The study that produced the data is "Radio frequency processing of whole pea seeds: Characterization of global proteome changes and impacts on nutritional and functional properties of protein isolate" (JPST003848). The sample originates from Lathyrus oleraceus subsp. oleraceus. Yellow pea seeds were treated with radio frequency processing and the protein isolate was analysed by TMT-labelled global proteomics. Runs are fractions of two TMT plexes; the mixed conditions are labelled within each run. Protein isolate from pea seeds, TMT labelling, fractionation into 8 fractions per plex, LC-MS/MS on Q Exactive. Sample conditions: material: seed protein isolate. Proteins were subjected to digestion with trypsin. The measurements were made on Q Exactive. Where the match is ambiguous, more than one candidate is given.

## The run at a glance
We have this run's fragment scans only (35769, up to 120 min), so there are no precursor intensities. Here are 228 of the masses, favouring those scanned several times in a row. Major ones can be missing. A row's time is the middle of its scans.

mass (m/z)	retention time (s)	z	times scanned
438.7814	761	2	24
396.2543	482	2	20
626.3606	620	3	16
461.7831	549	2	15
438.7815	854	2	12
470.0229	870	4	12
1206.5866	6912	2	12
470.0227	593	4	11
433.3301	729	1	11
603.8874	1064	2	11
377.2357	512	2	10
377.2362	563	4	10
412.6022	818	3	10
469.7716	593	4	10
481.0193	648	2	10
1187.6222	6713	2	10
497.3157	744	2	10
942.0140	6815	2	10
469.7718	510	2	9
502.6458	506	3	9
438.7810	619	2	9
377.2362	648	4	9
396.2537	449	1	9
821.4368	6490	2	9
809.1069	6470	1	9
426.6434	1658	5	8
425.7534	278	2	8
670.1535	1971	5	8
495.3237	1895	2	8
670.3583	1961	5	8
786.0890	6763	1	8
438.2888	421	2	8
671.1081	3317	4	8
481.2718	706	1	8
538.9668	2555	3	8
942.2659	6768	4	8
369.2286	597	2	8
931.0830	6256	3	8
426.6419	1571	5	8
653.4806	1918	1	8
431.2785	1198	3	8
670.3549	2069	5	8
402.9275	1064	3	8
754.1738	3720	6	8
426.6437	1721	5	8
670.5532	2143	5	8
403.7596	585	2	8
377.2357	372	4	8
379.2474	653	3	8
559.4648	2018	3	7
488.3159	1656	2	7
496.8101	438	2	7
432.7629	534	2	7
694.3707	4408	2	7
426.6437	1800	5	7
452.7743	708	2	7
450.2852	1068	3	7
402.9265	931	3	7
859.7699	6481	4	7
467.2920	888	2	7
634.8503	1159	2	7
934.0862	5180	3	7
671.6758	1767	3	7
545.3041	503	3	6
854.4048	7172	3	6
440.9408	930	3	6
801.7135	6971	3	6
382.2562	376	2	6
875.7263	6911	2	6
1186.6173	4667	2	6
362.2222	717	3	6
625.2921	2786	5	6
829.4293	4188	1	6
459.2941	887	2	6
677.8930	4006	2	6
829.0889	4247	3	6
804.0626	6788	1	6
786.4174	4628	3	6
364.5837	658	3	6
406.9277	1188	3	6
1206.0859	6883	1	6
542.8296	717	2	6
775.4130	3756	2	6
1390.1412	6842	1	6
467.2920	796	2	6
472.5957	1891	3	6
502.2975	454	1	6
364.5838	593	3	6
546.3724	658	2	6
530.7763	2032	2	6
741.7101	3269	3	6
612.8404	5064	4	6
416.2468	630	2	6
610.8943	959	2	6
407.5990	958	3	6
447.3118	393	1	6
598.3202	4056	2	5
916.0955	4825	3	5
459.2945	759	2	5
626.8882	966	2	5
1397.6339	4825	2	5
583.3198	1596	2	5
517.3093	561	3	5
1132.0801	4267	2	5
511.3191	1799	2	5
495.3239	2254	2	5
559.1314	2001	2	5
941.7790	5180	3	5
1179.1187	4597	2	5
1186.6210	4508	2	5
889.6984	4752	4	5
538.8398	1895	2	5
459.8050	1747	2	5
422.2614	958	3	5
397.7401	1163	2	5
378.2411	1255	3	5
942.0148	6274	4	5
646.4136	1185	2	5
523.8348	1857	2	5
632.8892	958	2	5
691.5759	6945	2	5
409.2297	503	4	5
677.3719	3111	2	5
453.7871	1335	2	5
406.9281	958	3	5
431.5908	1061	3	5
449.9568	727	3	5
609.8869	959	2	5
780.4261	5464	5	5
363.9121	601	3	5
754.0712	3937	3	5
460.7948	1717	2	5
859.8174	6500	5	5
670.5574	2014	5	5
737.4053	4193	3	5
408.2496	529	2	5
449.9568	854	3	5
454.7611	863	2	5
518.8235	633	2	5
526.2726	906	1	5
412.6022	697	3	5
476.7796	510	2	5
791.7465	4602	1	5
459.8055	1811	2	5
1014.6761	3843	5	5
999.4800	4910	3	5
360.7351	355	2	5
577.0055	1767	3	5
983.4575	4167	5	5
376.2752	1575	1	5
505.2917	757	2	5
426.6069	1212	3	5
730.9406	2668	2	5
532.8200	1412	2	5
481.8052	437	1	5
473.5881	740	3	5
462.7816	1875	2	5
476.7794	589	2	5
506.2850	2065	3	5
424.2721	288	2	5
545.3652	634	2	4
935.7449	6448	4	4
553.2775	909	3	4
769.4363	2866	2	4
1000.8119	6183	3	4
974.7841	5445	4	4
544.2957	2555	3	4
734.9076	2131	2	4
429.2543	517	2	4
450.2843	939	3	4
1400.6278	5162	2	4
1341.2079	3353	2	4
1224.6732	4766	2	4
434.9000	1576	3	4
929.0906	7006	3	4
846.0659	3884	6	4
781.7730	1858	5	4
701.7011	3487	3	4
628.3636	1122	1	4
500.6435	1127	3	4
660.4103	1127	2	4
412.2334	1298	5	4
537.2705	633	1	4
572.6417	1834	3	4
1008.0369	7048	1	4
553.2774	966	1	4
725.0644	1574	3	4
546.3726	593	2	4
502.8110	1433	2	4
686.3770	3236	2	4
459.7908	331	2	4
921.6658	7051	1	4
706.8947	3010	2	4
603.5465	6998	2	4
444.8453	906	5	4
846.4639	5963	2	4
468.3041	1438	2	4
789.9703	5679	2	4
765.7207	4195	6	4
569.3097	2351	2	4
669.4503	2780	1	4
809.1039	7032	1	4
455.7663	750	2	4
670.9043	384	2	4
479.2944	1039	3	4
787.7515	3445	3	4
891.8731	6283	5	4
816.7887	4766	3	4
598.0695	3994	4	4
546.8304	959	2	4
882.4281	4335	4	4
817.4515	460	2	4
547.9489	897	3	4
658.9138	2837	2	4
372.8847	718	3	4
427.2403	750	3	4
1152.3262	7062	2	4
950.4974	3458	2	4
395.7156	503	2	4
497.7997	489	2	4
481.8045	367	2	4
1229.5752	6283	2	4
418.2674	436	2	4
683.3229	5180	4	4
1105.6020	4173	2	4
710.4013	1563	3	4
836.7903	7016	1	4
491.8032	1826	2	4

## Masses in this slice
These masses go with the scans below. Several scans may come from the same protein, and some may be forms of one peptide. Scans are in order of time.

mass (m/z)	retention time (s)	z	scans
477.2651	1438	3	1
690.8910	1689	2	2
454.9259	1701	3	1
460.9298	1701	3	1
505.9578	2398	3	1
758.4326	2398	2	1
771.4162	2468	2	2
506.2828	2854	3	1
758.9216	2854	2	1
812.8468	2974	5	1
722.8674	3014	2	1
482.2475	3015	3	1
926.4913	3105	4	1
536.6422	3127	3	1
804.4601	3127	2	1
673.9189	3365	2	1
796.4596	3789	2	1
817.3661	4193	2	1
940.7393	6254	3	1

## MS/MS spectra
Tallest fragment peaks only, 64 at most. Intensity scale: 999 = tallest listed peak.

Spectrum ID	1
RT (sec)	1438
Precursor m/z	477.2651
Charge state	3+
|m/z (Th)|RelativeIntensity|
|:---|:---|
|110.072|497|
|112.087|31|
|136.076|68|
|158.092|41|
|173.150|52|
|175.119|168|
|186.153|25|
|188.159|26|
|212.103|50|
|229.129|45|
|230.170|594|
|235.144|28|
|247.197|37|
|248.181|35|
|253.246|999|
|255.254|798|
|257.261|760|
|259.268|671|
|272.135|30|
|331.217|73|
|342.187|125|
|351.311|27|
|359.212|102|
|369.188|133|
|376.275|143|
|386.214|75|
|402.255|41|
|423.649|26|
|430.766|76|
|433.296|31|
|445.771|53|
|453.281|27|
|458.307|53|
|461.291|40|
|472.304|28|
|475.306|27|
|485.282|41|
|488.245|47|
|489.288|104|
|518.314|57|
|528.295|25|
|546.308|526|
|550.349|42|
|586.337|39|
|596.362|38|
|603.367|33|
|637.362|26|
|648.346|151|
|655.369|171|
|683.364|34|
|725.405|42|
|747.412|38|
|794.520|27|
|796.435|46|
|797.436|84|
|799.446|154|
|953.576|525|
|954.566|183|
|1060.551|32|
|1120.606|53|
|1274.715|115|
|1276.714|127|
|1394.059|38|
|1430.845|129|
Best candidate: [TMT6plex]-TASGHVYVPNR
ID confidence: 99%
Protein: Uncharacterized protein (KIW84_041559, A0A9D4XD79)
Interpreted peaks: {"immonium H": 110.072, "immonium R-NH3": 112.087, "immonium Y": 136.076, "y(1)-NH3": 158.092, "y(1)": 175.119, "cleaved tag": 230.170, "y(2)-NH3": 272.135, "b(1)": 331.217, "b(5)(2+)": 342.187, "y(3)-NH3": 369.188, "y(3)": 386.214, "b(2)": 402.255, "a(3)": 461.291, "y(4)": 485.282, "b(3)": 489.288, "a(4)": 518.314, "b(4)-H2O": 528.295, "b(4)": 546.308, "y(5)": 648.346, "a(5)": 655.369, "b(5)": 683.364, "y(6)": 747.412}

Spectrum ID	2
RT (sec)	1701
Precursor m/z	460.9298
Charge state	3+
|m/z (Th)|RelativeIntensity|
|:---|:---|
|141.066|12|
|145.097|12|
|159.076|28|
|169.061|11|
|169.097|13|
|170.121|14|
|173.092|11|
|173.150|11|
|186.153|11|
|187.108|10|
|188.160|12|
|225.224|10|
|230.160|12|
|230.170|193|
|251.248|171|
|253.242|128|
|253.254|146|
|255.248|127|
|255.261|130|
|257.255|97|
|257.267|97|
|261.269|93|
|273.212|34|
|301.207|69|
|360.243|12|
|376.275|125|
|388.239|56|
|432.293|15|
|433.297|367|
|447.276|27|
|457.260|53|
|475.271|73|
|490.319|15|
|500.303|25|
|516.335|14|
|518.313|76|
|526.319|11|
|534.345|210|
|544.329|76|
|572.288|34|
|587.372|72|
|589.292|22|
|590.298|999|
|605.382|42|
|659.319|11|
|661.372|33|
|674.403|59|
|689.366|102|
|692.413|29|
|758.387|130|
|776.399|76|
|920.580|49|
Best candidate: [TMT6plex]-ASSDVSATGK[TMT6plex]
ID confidence: 99%
Protein: Outer envelope pore protein 16-2, chloroplastic (KIW84_014402, A0A9D5GZ63)
Interpreted peaks: {"internal SA-H2O": 141.066, "internal AT-CO": 145.097, "internal SA": 159.076, "internal VS-H2O": 169.097, "internal AT": 173.092, "internal VS": 187.108, "cleaved tag": 230.170, "a(1)": 273.212, "b(1)": 301.207, "a(2)": 360.243, "y(1)": 376.275, "b(2)": 388.239, "y(2)": 433.297, "a(3)": 447.276, "b(3)-H2O": 457.260, "b(3)": 475.271, "y(3)-H2O": 516.335, "y(3)": 534.345, "b(4)-H2O": 572.288, "y(4)-H2O": 587.372, "b(4)": 590.298, "y(4)": 605.382, "a(5)": 661.372, "y(5)-H2O": 674.403, "b(5)": 689.366, "y(5)": 692.413, "b(6)-H2O": 758.387, "b(6)": 776.399}

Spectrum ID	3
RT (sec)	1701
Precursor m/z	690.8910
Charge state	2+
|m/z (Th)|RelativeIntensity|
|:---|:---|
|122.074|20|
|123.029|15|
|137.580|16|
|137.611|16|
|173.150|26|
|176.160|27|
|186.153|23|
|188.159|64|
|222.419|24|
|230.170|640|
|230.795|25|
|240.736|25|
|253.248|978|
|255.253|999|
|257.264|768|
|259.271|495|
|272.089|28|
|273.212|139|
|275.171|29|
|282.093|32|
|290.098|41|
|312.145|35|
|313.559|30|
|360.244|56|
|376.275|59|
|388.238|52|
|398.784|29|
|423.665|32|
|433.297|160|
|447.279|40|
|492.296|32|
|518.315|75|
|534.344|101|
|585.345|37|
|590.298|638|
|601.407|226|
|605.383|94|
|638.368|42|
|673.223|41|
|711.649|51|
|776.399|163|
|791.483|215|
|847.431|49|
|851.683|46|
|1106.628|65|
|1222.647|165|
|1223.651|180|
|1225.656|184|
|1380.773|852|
Same neutral mass as scan 2, in a different charge state and at about the same time. The peaks in common include that scan's b(2), b(4), b(6), y(1), y(2), y(3) and y(4).
Best candidate: [TMT6plex]-ASSDVSATGK[TMT6plex]
ID confidence: 99%
Protein: Outer envelope pore protein 16-2, chloroplastic (KIW84_014402, A0A9D5GZ63)
Interpreted peaks: {"cleaved tag": 230.170, "internal SSD-H2O": 272.089, "a(1)": 273.212, "internal SSD": 290.098, "a(2)": 360.244, "y(1)": 376.275, "b(2)": 388.238, "y(2)": 433.297, "a(3)": 447.279, "y(3)": 534.344, "b(4)": 590.298, "y(4)": 605.383, "b(6)": 776.399, "y(6)": 791.483, "b(7)": 847.431, "precursor": 1380.773}

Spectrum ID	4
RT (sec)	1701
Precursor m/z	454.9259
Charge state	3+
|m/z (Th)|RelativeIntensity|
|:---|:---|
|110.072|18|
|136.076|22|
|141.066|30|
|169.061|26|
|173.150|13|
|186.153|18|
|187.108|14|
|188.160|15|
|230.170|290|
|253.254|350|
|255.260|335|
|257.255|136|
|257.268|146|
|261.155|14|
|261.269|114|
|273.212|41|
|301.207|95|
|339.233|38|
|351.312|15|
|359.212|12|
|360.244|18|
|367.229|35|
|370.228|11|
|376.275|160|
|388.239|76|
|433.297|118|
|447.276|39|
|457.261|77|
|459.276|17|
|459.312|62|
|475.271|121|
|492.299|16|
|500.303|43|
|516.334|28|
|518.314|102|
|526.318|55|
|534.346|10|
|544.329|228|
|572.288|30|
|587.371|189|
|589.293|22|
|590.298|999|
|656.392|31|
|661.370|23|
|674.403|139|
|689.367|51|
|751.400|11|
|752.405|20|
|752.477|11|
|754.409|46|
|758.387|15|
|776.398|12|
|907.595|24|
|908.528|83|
Relative to scan 3, the neutral mass is about 18.01 Da lighter. Recurring here: that scan's b(2), b(4), b(6), y(1) and y(2). Shifted by that mass: scan 3's y(3) to 516.334, y(4) to 587.371.
Best candidate: [TMT6plex]-ASSDVSAT[Dehydrated]GK[TMT6plex]
ID confidence: 75%
Alternative assignments: something unlisted 25%
Protein: Outer envelope pore protein 16-2, chloroplastic (KIW84_014402, A0A9D5GZ63), if the peptide is right
Interpreted peaks: {"internal T[Dehydrated]G": 141.066, "internal VS": 187.108, "cleaved tag": 230.170, "a(1)": 273.212, "b(1)": 301.207, "a(2)": 360.244, "b(2)-H2O": 370.228, "y(1)": 376.275, "b(2)": 388.239, "y(2)": 433.297, "a(3)": 447.276, "b(3)-H2O": 457.261, "b(3)": 475.271, "y(3)": 516.334, "b(4)-H2O": 572.288, "y(4)": 587.371, "b(4)": 590.298, "y(5)-H2O": 656.392, "a(5)": 661.370, "y(5)": 674.403, "b(5)": 689.367, "b(6)-H2O": 758.387, "b(6)": 776.398}

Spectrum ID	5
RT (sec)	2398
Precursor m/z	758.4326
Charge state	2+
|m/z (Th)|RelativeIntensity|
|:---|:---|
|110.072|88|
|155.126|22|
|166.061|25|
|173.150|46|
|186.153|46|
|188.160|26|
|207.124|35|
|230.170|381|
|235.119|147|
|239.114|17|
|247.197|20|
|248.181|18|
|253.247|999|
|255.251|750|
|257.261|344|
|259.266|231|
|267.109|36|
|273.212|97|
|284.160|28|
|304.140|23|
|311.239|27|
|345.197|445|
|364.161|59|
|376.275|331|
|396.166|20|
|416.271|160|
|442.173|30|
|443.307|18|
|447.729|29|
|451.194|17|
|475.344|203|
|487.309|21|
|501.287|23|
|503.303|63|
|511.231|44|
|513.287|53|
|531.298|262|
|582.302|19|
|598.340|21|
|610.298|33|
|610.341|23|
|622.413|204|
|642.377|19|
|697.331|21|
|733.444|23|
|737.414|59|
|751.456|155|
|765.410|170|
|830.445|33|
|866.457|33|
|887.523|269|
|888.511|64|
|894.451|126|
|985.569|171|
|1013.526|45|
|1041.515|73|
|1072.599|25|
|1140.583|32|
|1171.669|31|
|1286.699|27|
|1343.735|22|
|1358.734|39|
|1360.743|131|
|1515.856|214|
Best candidate: [TMT6plex]-DVSPHEFVK[TMT6plex]
ID confidence: 99%
Protein: Protein component of the small (40S) ribosomal subunit (KIW84_056181, A0A9D4WYM3)
Interpreted peaks: {"immonium H": 110.072, "cleaved tag": 230.170, "internal VSP": 284.160, "b(1)": 345.197, "internal PHE": 364.161, "y(1)": 376.275, "a(2)": 416.271, "b(6)(2+)": 447.729, "internal SPHE": 451.194, "y(2)": 475.344, "a(3)": 503.303, "internal PHEF": 511.231, "b(3)-H2O": 513.287, "b(3)": 531.298, "internal PHEFV": 610.298, "b(4)-H2O": 610.341, "y(3)": 622.413, "y(4)-H2O": 733.444, "a(5)": 737.414, "y(4)": 751.456, "b(5)": 765.410, "a(6)": 866.457, "y(5)": 888.511, "b(6)": 894.451, "y(6)": 985.569, "a(7)": 1013.526, "b(7)": 1041.515, "y(7)": 1072.599, "b(8)": 1140.583, "y(8)": 1171.669, "precursor": 1515.856}

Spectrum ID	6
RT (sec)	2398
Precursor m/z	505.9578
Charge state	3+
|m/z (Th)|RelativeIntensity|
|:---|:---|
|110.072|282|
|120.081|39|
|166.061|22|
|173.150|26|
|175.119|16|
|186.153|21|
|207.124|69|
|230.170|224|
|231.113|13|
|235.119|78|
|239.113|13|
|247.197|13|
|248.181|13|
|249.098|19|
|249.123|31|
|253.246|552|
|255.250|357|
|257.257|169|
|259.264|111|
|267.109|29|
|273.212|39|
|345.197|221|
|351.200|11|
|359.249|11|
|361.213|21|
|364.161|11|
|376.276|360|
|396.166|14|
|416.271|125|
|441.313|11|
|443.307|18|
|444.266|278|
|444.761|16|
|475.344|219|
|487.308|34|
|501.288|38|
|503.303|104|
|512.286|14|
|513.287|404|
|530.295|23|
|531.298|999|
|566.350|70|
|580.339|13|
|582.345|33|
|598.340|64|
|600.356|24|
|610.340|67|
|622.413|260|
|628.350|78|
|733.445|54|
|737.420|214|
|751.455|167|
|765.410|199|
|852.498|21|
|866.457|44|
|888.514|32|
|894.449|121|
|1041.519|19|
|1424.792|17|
Same neutral mass as scan 5, in a different charge state and at about the same time. Recurring here: that scan's b(5), b(6), b(7), y(1), y(2), y(3), y(4) and y(5).
Best candidate: [TMT6plex]-DVSPHEFVK[TMT6plex]
ID confidence: 99%
Protein: Protein component of the small (40S) ribosomal subunit (KIW84_056181, A0A9D4WYM3)
Interpreted peaks: {"immonium H": 110.072, "immonium F": 120.081, "internal PH-CO": 207.124, "cleaved tag": 230.170, "internal PH": 235.119, "internal HE-CO": 239.113, "internal HE-H2O": 249.098, "internal HE": 267.109, "b(1)": 345.197, "y(1)-NH3": 359.249, "internal PHE": 364.161, "y(1)": 376.276, "a(2)": 416.271, "b(2)": 444.266, "y(5)(2+)": 444.761, "y(2)": 475.344, "a(3)": 503.303, "b(3)-H2O": 513.287, "b(3)": 531.298, "a(4)": 600.356, "b(4)-H2O": 610.340, "y(3)": 622.413, "b(4)": 628.350, "y(4)-H2O": 733.445, "a(5)": 737.420, "y(4)": 751.455, "b(5)": 765.410, "a(6)": 866.457, "y(5)": 888.514, "b(6)": 894.449, "b(7)": 1041.519}

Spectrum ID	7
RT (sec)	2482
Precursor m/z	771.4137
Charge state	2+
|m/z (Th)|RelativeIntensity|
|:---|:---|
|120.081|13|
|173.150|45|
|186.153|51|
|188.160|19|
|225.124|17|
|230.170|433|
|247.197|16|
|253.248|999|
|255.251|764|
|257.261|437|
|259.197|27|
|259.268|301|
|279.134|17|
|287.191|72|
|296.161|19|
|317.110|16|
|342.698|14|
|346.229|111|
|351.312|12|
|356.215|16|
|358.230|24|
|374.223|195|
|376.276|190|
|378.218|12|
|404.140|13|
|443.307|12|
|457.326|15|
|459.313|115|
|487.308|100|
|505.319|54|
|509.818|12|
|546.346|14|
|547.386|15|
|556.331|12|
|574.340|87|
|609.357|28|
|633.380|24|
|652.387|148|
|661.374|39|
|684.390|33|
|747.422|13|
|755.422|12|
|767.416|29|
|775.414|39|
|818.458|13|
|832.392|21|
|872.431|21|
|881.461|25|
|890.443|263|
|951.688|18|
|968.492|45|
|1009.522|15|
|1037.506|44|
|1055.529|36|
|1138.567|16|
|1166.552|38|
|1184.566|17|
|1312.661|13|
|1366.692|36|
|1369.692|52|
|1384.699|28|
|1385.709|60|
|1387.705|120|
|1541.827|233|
Best candidate: [TMT6plex]-GSISSNDFEK[TMT6plex]
ID confidence: 99%
Protein: Outer envelope pore protein 16, chloroplastic (OEP16, Q41050)
Interpreted peaks: {"immonium F": 120.081, "cleaved tag": 230.170, "a(1)": 259.197, "b(1)": 287.191, "internal SND": 317.110, "a(2)": 346.229, "b(2)-H2O": 356.215, "b(2)": 374.223, "y(1)": 376.276, "internal SSND": 404.140, "a(3)": 459.313, "b(3)": 487.308, "y(2)": 505.319, "a(4)": 546.346, "b(4)-H2O": 556.331, "b(4)": 574.340, "a(5)": 633.380, "y(3)": 652.387, "b(5)": 661.374, "a(6)": 747.422, "y(4)": 767.416, "b(6)": 775.414, "b(7)-H2O": 872.431, "y(5)": 881.461, "b(7)": 890.443, "y(6)": 968.492, "a(8)": 1009.522, "b(8)": 1037.506, "y(7)": 1055.529, "b(9)": 1166.552, "precursor": 1541.827}

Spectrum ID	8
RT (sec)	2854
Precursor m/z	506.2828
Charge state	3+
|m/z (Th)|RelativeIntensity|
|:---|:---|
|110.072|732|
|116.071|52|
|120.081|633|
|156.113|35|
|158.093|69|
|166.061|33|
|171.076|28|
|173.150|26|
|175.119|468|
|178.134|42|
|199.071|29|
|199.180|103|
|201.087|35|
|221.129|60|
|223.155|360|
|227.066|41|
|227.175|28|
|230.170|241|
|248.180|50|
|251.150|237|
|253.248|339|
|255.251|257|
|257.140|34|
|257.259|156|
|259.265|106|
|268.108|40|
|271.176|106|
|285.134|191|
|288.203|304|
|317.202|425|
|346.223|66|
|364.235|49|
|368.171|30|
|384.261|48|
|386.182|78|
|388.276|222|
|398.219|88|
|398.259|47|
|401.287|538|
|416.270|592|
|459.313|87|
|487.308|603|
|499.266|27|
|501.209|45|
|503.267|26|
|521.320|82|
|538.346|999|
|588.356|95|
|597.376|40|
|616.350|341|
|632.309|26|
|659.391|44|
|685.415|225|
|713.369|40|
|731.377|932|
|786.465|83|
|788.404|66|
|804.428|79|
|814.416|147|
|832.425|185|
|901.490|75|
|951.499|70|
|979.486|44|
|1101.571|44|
Best candidate: [TMT6plex]-SVAEDTFHIIR
ID confidence: 99%
Protein: Outer envelope pore protein 16, chloroplastic (OEP16, Q41050)
Interpreted peaks: {"immonium H": 110.072, "immonium F": 120.081, "y(1)-NH3": 158.093, "y(1)": 175.119, "internal II-CO": 199.180, "internal AE": 201.087, "internal HI-CO": 223.155, "internal II": 227.175, "cleaved tag": 230.170, "internal HI": 251.150, "internal FH-CO": 257.140, "y(2)-NH3": 271.176, "internal FH": 285.134, "y(2)": 288.203, "b(1)": 317.202, "internal HII": 364.235, "internal TFH-H2O": 368.171, "y(3)-NH3": 384.261, "internal TFH": 386.182, "a(2)": 388.276, "internal FHI": 398.219, "b(2)-H2O": 398.259, "y(3)": 401.287, "b(2)": 416.270, "a(3)": 459.313, "b(3)": 487.308, "internal TFHI": 499.266, "internal DTFH": 501.209, "y(4)-NH3": 521.320, "y(4)": 538.346, "a(4)": 588.356, "b(4)": 616.350, "y(5)": 685.415, "b(5)-H2O": 713.369, "b(5)": 731.377, "y(6)": 786.465, "a(6)": 804.428, "b(6)-H2O": 814.416, "b(6)": 832.425, "y(7)": 901.490, "a(7)": 951.499, "b(7)": 979.486, "y(9)": 1101.571}

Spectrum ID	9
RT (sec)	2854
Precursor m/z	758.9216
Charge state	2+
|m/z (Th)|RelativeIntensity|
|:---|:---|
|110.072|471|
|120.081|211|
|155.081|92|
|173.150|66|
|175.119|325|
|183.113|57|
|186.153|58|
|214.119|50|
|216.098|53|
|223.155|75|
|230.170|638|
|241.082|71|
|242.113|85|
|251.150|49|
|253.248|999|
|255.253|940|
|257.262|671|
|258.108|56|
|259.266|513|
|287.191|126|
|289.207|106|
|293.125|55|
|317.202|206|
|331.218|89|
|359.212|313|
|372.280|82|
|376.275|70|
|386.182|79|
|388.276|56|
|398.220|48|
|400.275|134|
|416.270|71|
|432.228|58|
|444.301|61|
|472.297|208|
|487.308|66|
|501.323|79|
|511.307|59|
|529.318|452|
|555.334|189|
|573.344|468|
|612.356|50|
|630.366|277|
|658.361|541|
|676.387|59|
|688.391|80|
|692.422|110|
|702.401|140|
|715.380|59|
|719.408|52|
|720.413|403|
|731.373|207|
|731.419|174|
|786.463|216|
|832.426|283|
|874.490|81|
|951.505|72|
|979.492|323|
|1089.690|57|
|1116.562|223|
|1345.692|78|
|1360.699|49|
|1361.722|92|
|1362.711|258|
Same neutral mass as scan 8, in a different charge state and at about the same time. Recurring here: scan 8's b(1), b(2), b(3), b(5), b(6), b(7), y(1) and y(6).
Best candidate: [TMT6plex]-SVAEDTFHIIR
ID confidence: 99%
Protein: Outer envelope pore protein 16, chloroplastic (OEP16, Q41050)
Interpreted peaks: {"immonium H": 110.072, "immonium F": 120.081, "y(1)": 175.119, "cleaved tag": 230.170, "a(1)": 289.207, "b(1)": 317.202, "internal TFH": 386.182, "a(2)": 388.276, "internal FHI": 398.220, "b(2)": 416.270, "b(3)": 487.308, "b(5)": 731.373, "y(6)": 786.463, "b(6)": 832.426, "b(7)": 979.492, "b(8)": 1116.562}

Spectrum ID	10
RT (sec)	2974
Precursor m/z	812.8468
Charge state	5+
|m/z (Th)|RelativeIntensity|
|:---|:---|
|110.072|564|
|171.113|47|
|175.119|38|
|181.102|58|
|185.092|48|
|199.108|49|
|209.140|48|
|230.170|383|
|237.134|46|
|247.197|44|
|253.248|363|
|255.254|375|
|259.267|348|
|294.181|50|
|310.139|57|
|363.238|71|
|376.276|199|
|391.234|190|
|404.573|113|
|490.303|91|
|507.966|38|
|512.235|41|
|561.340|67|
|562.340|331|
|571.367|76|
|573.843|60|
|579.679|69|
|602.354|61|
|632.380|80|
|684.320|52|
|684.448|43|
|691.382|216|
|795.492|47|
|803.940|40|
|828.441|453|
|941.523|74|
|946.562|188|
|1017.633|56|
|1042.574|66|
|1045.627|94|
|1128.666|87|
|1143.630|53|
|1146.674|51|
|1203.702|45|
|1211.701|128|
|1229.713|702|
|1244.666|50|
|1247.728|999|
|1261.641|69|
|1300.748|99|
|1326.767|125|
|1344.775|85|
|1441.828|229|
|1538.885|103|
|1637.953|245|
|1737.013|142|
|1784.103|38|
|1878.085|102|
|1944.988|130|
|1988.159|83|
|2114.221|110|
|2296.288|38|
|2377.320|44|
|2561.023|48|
Best candidate: [TMT6plex]-K[TMT6plex]TEEVTTPPPVVAAHVPTETTATTTTIHEGEK[TMT6plex]
ID confidence: 99%
Protein: Ultraviolet-B-repressible dehydrin-related protein (Q8VYY0)
Interpreted peaks: {"immonium H": 110.072, "internal VA": 171.113, "internal TP": 199.108, "internal HV-CO": 209.140, "cleaved tag": 230.170, "internal HV": 237.134, "internal PPV": 294.181, "y(1)": 376.276, "internal PPPV": 391.234, "internal PPPVV": 490.303, "internal PPPVVA": 561.340, "y(3)": 562.340, "b(6)(2+)": 573.843, "y(4)": 691.382, "y(5)": 828.441, "y(6)": 941.523, "b(4)": 946.562, "a(5)": 1017.633, "y(7)": 1042.574, "b(5)": 1045.627, "b(6)-H2O": 1128.666, "y(8)": 1143.630, "b(6)": 1146.674, "b(7)-H2O": 1229.713, "y(9)": 1244.666, "b(7)": 1247.728, "b(8)-H2O": 1326.767, "b(8)": 1344.775, "b(9)": 1441.828, "b(10)": 1538.885, "b(11)": 1637.953, "b(12)": 1737.013, "b(18)-NH3": 2296.288}

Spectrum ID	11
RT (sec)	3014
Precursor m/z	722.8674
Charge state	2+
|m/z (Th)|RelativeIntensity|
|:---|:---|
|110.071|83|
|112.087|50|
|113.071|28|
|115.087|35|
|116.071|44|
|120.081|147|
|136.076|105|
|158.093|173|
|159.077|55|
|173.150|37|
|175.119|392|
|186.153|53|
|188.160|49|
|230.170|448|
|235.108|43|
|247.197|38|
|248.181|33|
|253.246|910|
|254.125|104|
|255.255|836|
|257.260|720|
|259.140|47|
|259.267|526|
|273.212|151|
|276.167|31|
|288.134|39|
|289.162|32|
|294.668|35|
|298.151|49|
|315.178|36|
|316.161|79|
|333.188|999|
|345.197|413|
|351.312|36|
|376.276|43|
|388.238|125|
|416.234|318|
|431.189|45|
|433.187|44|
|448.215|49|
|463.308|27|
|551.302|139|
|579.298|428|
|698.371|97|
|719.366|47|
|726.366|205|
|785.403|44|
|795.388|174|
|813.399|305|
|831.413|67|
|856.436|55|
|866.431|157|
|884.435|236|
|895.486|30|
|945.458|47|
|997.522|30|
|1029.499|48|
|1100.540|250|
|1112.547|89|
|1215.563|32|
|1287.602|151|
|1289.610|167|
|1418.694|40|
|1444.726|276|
Best candidate: [TMT6plex]-DAYFSAIDGTR
ID confidence: 99%
Protein: Outer envelope pore protein 16-2, chloroplastic (KIW84_014402, A0A9D5GZ63)
Interpreted peaks: {"immonium R-NH3": 112.087, "immonium F": 120.081, "immonium Y": 136.076, "y(1)-NH3": 158.093, "internal SA": 159.077, "y(1)": 175.119, "cleaved tag": 230.170, "internal AY": 235.108, "y(2)-NH3": 259.140, "y(2)": 276.167, "y(3)-H2O": 315.178, "y(3)-NH3": 316.161, "y(3)": 333.188, "b(1)": 345.197, "a(2)": 388.238, "b(2)": 416.234, "y(4)-NH3": 431.189, "y(4)": 448.215, "a(3)": 551.302, "b(3)": 579.298, "a(4)": 698.371, "y(7)": 719.366, "b(4)": 726.366, "a(5)": 785.403, "b(5)-H2O": 795.388, "b(5)": 813.399, "a(6)": 856.436, "y(8)": 866.431, "b(6)": 884.435, "b(7)": 997.522, "y(9)": 1029.499, "y(10)": 1100.540, "b(8)": 1112.547, "precursor": 1444.726}

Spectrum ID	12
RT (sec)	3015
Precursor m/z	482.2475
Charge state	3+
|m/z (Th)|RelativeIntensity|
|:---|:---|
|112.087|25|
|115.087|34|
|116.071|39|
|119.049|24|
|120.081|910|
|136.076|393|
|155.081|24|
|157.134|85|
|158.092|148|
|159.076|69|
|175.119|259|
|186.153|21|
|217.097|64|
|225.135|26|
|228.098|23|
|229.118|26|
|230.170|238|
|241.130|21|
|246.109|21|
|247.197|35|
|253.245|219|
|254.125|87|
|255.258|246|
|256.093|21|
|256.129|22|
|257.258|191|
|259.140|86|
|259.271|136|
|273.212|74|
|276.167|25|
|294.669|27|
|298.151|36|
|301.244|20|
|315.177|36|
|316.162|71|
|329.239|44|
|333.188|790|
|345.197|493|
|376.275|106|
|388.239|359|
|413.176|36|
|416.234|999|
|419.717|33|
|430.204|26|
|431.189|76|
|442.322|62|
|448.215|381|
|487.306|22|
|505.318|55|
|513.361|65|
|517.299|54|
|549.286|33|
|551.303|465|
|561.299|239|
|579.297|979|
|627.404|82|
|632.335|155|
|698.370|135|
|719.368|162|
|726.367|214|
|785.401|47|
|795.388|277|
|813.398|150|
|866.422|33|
The same neutral mass as scan 11, in a different charge state and at about the same time. The peaks in common include scan 11's b(3), b(4), b(5), y(1), y(2), y(3), y(4) and y(7).
Best candidate: [TMT6plex]-DAYFSAIDGTR
ID confidence: 99%
Protein: Outer envelope pore protein 16-2, chloroplastic (KIW84_014402, A0A9D5GZ63)
Interpreted peaks: {"immonium R-NH3": 112.087, "immonium F": 120.081, "immonium Y": 136.076, "y(1)-NH3": 158.092, "internal SA": 159.076, "y(1)": 175.119, "internal ID": 229.118, "cleaved tag": 230.170, "y(2)-NH3": 259.140, "y(2)": 276.167, "y(3)-H2O": 315.177, "y(3)-NH3": 316.162, "y(3)": 333.188, "b(1)": 345.197, "a(2)": 388.239, "b(2)": 416.234, "y(4)-H2O": 430.204, "y(4)-NH3": 431.189, "y(4)": 448.215, "a(3)": 551.303, "y(5)": 561.299, "b(3)": 579.297, "y(6)": 632.335, "a(4)": 698.370, "y(7)": 719.368, "b(4)": 726.367, "a(5)": 785.401, "b(5)-H2O": 795.388, "b(5)": 813.398}

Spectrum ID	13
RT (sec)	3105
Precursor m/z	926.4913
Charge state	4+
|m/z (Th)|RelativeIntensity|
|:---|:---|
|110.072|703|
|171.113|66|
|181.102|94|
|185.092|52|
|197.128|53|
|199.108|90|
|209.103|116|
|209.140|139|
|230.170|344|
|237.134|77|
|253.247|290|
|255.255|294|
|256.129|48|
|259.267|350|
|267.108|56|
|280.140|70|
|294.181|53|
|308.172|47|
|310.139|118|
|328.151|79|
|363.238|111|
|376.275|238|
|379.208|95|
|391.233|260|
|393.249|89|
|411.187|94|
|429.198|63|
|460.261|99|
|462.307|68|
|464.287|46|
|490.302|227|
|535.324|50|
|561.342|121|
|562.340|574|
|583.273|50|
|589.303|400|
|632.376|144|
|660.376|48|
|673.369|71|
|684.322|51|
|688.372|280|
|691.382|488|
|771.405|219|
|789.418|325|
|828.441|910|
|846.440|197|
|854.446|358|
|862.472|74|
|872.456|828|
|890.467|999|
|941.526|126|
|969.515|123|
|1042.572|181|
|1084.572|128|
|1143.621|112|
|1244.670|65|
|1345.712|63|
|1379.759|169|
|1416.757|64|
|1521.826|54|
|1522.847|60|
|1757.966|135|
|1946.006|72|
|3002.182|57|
Compared with scan 10, this peptide measures about 357.26 Da lighter. Shared peaks include scan 10's y(1), y(3), y(4), y(5), y(6), y(7), y(8) and y(9). Moved by the same mass: scan 10's b(4) to 589.303 (b(3) here), b(5) to 688.372 (b(4) here), b(6) to 789.418 (b(5) here), b(7) to 890.467 (b(6) here), b(9) to 1084.572 (b(8) here).
Best candidate: [TMT6plex]-TEEVTTPPPVVAAHVPTETTATTTTIHEGEK[TMT6plex]
ID confidence: 99%
Protein: Ultraviolet-B-repressible dehydrin-related protein (Q8VYY0)
Interpreted peaks: {"immonium H": 110.072, "internal VA": 171.113, "internal PV": 197.128, "internal TP": 199.108, "internal AH": 209.103, "internal HV-CO": 209.140, "cleaved tag": 230.170, "internal HV": 237.134, "internal HE": 267.108, "internal AAH": 280.140, "internal PPV": 294.181, "internal AHV": 308.172, "internal PTE-H2O": 310.139, "internal PTE": 328.151, "y(1)": 376.275, "internal VAAH": 379.208, "internal PPPV": 391.233, "internal PPVV": 393.249, "internal PTET": 429.198, "b(2)": 460.261, "internal PPVVA": 464.287, "internal PPPVV": 490.302, "internal PPVVAA": 535.324, "internal PPPVVA": 561.342, "y(3)": 562.340, "b(3)": 589.303, "a(4)": 660.376, "y(4)-H2O": 673.369, "b(4)": 688.372, "y(4)": 691.382, "b(5)-H2O": 771.405, "b(5)": 789.418, "y(5)": 828.441, "a(6)": 862.472, "b(6)-H2O": 872.456, "b(6)": 890.467, "y(6)": 941.526, "b(7)-H2O": 969.515, "y(7)": 1042.572, "b(8)": 1084.572, "y(8)": 1143.621, "y(9)": 1244.670, "y(10)": 1345.712, "b(11)": 1379.759, "y(11)": 1416.757, "b(13)": 1521.826, "b(15)": 1757.966, "y(16)": 1946.006}

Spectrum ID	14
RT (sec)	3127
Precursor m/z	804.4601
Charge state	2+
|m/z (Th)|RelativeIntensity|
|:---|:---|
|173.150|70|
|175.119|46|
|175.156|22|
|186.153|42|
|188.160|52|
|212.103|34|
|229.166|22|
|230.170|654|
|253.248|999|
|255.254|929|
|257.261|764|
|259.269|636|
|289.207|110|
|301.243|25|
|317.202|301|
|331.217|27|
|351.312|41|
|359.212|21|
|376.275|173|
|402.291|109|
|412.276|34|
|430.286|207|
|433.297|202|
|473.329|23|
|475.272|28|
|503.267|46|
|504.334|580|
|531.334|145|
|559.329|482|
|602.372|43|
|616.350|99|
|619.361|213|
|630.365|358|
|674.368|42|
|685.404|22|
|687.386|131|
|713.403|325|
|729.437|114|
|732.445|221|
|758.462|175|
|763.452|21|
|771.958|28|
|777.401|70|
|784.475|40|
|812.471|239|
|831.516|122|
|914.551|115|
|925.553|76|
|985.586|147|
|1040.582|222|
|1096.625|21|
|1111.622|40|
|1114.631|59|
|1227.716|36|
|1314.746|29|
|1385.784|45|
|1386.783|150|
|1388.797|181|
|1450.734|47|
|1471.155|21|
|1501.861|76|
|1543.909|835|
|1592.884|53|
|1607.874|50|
Best candidate: [TMT6plex]-SLEAM[Oxidation]VIDAGK[TMT6plex]
ID confidence: 99%
Protein: Outer envelope pore protein 16-2, chloroplastic (KIW84_014402, A0A9D5GZ63)
Interpreted peaks: {"cleaved tag": 230.170, "a(1)": 289.207, "b(1)": 317.202, "y(1)": 376.275, "a(2)": 402.291, "b(2)-H2O": 412.276, "b(2)": 430.286, "y(2)": 433.297, "y(3)": 504.334, "a(3)": 531.334, "b(3)": 559.329, "a(4)": 602.372, "y(4)": 619.361, "b(4)": 630.365, "b(5)-CH4SO": 713.403, "y(5)": 732.445, "b(5)": 777.401, "b(6)-CH4SO": 812.471, "y(6)": 831.516, "y(7)-CH4SO": 914.551, "b(7)-CH4SO": 925.553, "y(8)-CH4SO": 985.586, "b(8)-CH4SO": 1040.582, "b(9)-CH4SO": 1111.622, "y(9)-CH4SO": 1114.631, "y(10)-CH4SO": 1227.716}

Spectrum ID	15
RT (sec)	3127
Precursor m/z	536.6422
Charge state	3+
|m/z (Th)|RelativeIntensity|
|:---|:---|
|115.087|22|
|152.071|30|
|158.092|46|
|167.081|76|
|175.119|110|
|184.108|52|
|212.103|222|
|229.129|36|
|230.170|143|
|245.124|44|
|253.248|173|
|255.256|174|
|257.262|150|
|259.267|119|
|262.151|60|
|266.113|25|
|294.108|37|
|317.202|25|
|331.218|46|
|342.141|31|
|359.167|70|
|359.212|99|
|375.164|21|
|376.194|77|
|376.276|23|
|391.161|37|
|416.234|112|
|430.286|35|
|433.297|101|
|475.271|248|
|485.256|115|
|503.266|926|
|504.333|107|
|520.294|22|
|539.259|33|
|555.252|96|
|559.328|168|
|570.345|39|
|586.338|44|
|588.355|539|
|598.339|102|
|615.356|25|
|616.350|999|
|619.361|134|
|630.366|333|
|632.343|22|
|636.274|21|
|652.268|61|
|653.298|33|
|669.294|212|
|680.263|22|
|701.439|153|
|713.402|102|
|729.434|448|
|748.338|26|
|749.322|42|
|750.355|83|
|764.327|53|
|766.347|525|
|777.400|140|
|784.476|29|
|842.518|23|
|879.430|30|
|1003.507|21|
The same neutral mass as scan 14, in a different charge state and at about the same time. Shared peaks include scan 14's b(2), b(3), b(4), b(5), y(1), y(2), y(3) and y(4).
Best candidate: [TMT6plex]-SLEAM[Oxidation]VIDAGK[TMT6plex]
ID confidence: 90%
Protein: Outer envelope pore protein 16-2, chloroplastic (KIW84_014402, A0A9D5GZ63)
Interpreted peaks: {"cleaved tag": 230.170, "b(1)": 317.202, "y(1)": 376.276, "b(2)": 430.286, "y(2)": 433.297, "y(3)": 504.333, "b(3)": 559.328, "y(4)": 619.361, "b(4)": 630.366, "b(5)-CH4SO": 713.402, "b(5)": 777.400}

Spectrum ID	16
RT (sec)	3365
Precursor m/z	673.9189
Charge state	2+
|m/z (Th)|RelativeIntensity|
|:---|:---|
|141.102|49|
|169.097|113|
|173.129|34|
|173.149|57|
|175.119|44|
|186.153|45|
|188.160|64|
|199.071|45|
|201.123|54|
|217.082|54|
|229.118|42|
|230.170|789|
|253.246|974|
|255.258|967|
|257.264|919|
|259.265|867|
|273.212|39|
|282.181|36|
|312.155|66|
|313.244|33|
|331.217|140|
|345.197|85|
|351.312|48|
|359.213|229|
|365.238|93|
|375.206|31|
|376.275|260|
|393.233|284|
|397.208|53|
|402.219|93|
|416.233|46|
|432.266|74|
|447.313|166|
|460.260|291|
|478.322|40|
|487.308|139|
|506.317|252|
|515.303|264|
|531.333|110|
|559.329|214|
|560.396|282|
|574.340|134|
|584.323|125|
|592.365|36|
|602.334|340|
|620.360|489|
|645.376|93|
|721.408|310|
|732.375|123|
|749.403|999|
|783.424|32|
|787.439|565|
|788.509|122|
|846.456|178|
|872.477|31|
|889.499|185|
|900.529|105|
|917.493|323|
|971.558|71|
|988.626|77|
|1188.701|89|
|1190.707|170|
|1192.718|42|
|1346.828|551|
Best candidate: [TMT6plex]-ETVLDLAK[TMT6plex]
ID confidence: 95%
Protein: Sm-like protein lsm7 (KIW84_044960, A0A9D5AR30)
Interpreted peaks: {"cleaved tag": 230.170, "a(1)": 331.217, "b(1)": 359.213, "y(1)": 376.275, "a(2)": 432.266, "y(2)": 447.313, "b(2)": 460.260, "a(3)": 531.333, "b(3)": 559.329, "y(3)": 560.396, "b(5)": 787.439, "y(5)": 788.509, "b(6)": 900.529, "b(7)": 971.558, "y(7)": 988.626, "precursor": 1346.828}

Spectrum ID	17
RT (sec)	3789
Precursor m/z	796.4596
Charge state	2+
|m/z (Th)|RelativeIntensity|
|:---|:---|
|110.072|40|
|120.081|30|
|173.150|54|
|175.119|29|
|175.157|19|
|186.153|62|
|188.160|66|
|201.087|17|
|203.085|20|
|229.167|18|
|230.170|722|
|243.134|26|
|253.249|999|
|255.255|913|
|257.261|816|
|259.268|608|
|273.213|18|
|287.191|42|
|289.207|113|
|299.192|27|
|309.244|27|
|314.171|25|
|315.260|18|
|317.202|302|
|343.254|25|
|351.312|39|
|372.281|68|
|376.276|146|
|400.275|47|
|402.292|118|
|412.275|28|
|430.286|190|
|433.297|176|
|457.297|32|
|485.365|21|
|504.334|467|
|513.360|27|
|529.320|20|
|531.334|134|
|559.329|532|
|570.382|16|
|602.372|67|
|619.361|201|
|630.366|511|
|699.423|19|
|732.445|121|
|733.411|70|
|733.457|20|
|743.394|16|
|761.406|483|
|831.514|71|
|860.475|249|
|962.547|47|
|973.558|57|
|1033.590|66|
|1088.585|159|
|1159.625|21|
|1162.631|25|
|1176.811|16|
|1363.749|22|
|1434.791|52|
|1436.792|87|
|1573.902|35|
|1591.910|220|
Relative to scan 15, the neutral mass is about 16.00 Da lighter. Recurring here: that scan's b(1), b(2), b(3), b(4), y(1), y(2), y(3) and y(4). Shifted by that mass: scan 15's b(5) to 761.406.
Best candidate: [TMT6plex]-SLEAMVIDAGK[TMT6plex]
ID confidence: 99%
Protein: Outer envelope pore protein 16-2, chloroplastic (KIW84_014402, A0A9D5GZ63)
Interpreted peaks: {"internal EA": 201.087, "internal AM": 203.085, "cleaved tag": 230.170, "internal LE": 243.134, "a(1)": 289.207, "internal LEA": 314.171, "b(1)": 317.202, "y(1)": 376.276, "a(2)": 402.292, "b(2)-H2O": 412.275, "b(2)": 430.286, "y(2)": 433.297, "y(3)": 504.334, "a(3)": 531.334, "b(3)": 559.329, "a(4)": 602.372, "y(4)": 619.361, "b(4)": 630.366, "y(5)": 732.445, "a(5)": 733.411, "b(5)-H2O": 743.394, "b(5)": 761.406, "y(6)": 831.514, "b(6)": 860.475, "y(7)": 962.547, "b(7)": 973.558, "y(8)": 1033.590, "b(8)": 1088.585, "b(9)": 1159.625, "y(9)": 1162.631, "precursor": 1591.910}

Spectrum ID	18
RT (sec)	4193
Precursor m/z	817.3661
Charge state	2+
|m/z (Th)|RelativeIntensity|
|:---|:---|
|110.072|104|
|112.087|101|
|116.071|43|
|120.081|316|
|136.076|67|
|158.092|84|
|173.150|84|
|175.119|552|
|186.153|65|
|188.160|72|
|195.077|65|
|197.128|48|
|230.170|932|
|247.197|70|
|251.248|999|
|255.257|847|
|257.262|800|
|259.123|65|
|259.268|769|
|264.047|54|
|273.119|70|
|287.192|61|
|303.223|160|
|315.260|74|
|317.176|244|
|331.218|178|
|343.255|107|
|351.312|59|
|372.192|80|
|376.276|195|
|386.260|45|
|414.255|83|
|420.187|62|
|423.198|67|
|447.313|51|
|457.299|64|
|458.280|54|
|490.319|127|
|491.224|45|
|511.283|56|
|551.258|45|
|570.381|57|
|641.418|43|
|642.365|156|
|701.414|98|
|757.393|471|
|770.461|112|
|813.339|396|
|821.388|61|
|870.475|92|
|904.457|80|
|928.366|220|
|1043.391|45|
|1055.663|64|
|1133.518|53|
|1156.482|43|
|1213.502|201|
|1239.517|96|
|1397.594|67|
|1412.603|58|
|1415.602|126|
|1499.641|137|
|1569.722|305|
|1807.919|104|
Best candidate: [+229.1629]-TM[+15.9949]LDDLC[+45.9877]NFDR
ID confidence: 90%
Protein: Outer envelope pore protein 16-2, chloroplastic (KIW84_014402, A0A9D5GZ63)
Interpreted peaks: {"immonium R-NH3": 112.087, "immonium F": 120.081, "y(1)-NH3": 158.092, "y(1)": 175.119, "cleaved tag": 230.170, "y(2)-NH3": 273.119, "a(1)": 303.223, "b(1)": 331.218, "b(2)-CH4SO": 414.255, "y(3)-NH3": 420.187, "y(4)": 551.258, "b(4)-CH4SO": 642.365, "b(5)-CH4SO": 757.393, "y(6)": 813.339, "b(5)": 821.388, "b(6)-CH4SO": 870.475, "y(7)": 928.366, "y(8)": 1043.391, "b(8)-CH4SO": 1133.518, "y(9)": 1156.482, "y(10)-CH4SO": 1239.517}

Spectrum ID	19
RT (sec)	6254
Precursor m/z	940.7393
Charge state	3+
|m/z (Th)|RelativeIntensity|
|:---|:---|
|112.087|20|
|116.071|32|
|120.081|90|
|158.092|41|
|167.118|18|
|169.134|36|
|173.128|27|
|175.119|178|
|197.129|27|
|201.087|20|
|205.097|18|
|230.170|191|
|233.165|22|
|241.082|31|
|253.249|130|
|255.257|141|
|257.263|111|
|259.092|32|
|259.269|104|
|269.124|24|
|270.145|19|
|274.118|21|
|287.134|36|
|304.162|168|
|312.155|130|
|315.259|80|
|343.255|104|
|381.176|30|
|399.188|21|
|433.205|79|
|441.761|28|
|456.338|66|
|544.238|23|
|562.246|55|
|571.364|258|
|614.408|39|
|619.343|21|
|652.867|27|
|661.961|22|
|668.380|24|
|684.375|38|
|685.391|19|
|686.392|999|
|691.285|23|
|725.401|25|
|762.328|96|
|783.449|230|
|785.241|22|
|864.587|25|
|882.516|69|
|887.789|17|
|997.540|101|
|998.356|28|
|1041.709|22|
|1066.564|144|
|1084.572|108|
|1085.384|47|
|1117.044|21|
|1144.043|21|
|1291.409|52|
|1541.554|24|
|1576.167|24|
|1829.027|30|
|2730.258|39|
Best candidate: no confident match

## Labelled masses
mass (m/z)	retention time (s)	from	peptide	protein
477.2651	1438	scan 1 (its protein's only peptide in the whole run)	[TMT6plex]-TASGHVYVPNR	Uncharacterized protein (A0A9D4XD79) (rests on one peptide)
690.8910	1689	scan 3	[TMT6plex]-ASSDVSATGK[TMT6plex]	Outer envelope pore protein 16-2, chloroplastic (A0A9D5GZ63)
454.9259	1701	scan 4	[TMT6plex]-ASSDVSAT[Dehydrated]GK[TMT6plex] (uncertain)	Outer envelope pore protein 16-2, chloroplastic (A0A9D5GZ63), if the peptide is right
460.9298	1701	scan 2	[TMT6plex]-ASSDVSATGK[TMT6plex]	Outer envelope pore protein 16-2, chloroplastic (A0A9D5GZ63)
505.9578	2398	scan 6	[TMT6plex]-DVSPHEFVK[TMT6plex]	Protein component of the small (40S) ribosomal subunit (A0A9D4WYM3)
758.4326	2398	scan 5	[TMT6plex]-DVSPHEFVK[TMT6plex]	Protein component of the small (40S) ribosomal subunit (A0A9D4WYM3)
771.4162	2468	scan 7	[TMT6plex]-GSISSNDFEK[TMT6plex]	OEP16
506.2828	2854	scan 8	[TMT6plex]-SVAEDTFHIIR	OEP16
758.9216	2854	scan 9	[TMT6plex]-SVAEDTFHIIR	OEP16
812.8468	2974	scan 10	[TMT6plex]-K[TMT6plex]TEEVTTPPPVVAAHVPTETTATTTTIHEGEK[TMT6plex]	Ultraviolet-B-repressible dehydrin-related protein (Q8VYY0)
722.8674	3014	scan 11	[TMT6plex]-DAYFSAIDGTR	Outer envelope pore protein 16-2, chloroplastic (A0A9D5GZ63)
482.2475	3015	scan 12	[TMT6plex]-DAYFSAIDGTR	Outer envelope pore protein 16-2, chloroplastic (A0A9D5GZ63)
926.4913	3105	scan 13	[TMT6plex]-TEEVTTPPPVVAAHVPTETTATTTTIHEGEK[TMT6plex]	Ultraviolet-B-repressible dehydrin-related protein (Q8VYY0)
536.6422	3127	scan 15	[TMT6plex]-SLEAM[Oxidation]VIDAGK[TMT6plex]	Outer envelope pore protein 16-2, chloroplastic (A0A9D5GZ63)
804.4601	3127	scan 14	[TMT6plex]-SLEAM[Oxidation]VIDAGK[TMT6plex]	Outer envelope pore protein 16-2, chloroplastic (A0A9D5GZ63)
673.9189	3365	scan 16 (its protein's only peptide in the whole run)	[TMT6plex]-ETVLDLAK[TMT6plex]	Sm-like protein lsm7 (A0A9D5AR30) (rests on one peptide)
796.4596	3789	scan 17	[TMT6plex]-SLEAMVIDAGK[TMT6plex]	Outer envelope pore protein 16-2, chloroplastic (A0A9D5GZ63)
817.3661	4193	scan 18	[+229.1629]-TM[+15.9949]LDDLC[+45.9877]NFDR	Outer envelope pore protein 16-2, chloroplastic (A0A9D5GZ63)
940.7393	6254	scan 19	no label	-

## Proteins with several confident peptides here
- Scans 2, 3, 11, 12, 14, 15, 17 and 18: 4 peptides of Outer envelope pore protein 16-2, chloroplastic (KIW84_014402, A0A9D5GZ63). These scans cover residues 36-46, 79-89, 97-106 and 120-130 of its 205 residues. Scan 4 may belong here too.
- Scans 7, 8 and 9: 2 peptides of Outer envelope pore protein 16, chloroplastic (OEP16, Q41050). These scans cover residues 44-54 and 56-65 of its 146 residues.
- Scans 10 and 13: 2 peptides of Ultraviolet-B-repressible dehydrin-related protein (Q8VYY0). These scans cover residues 16-47 of its 105 residues.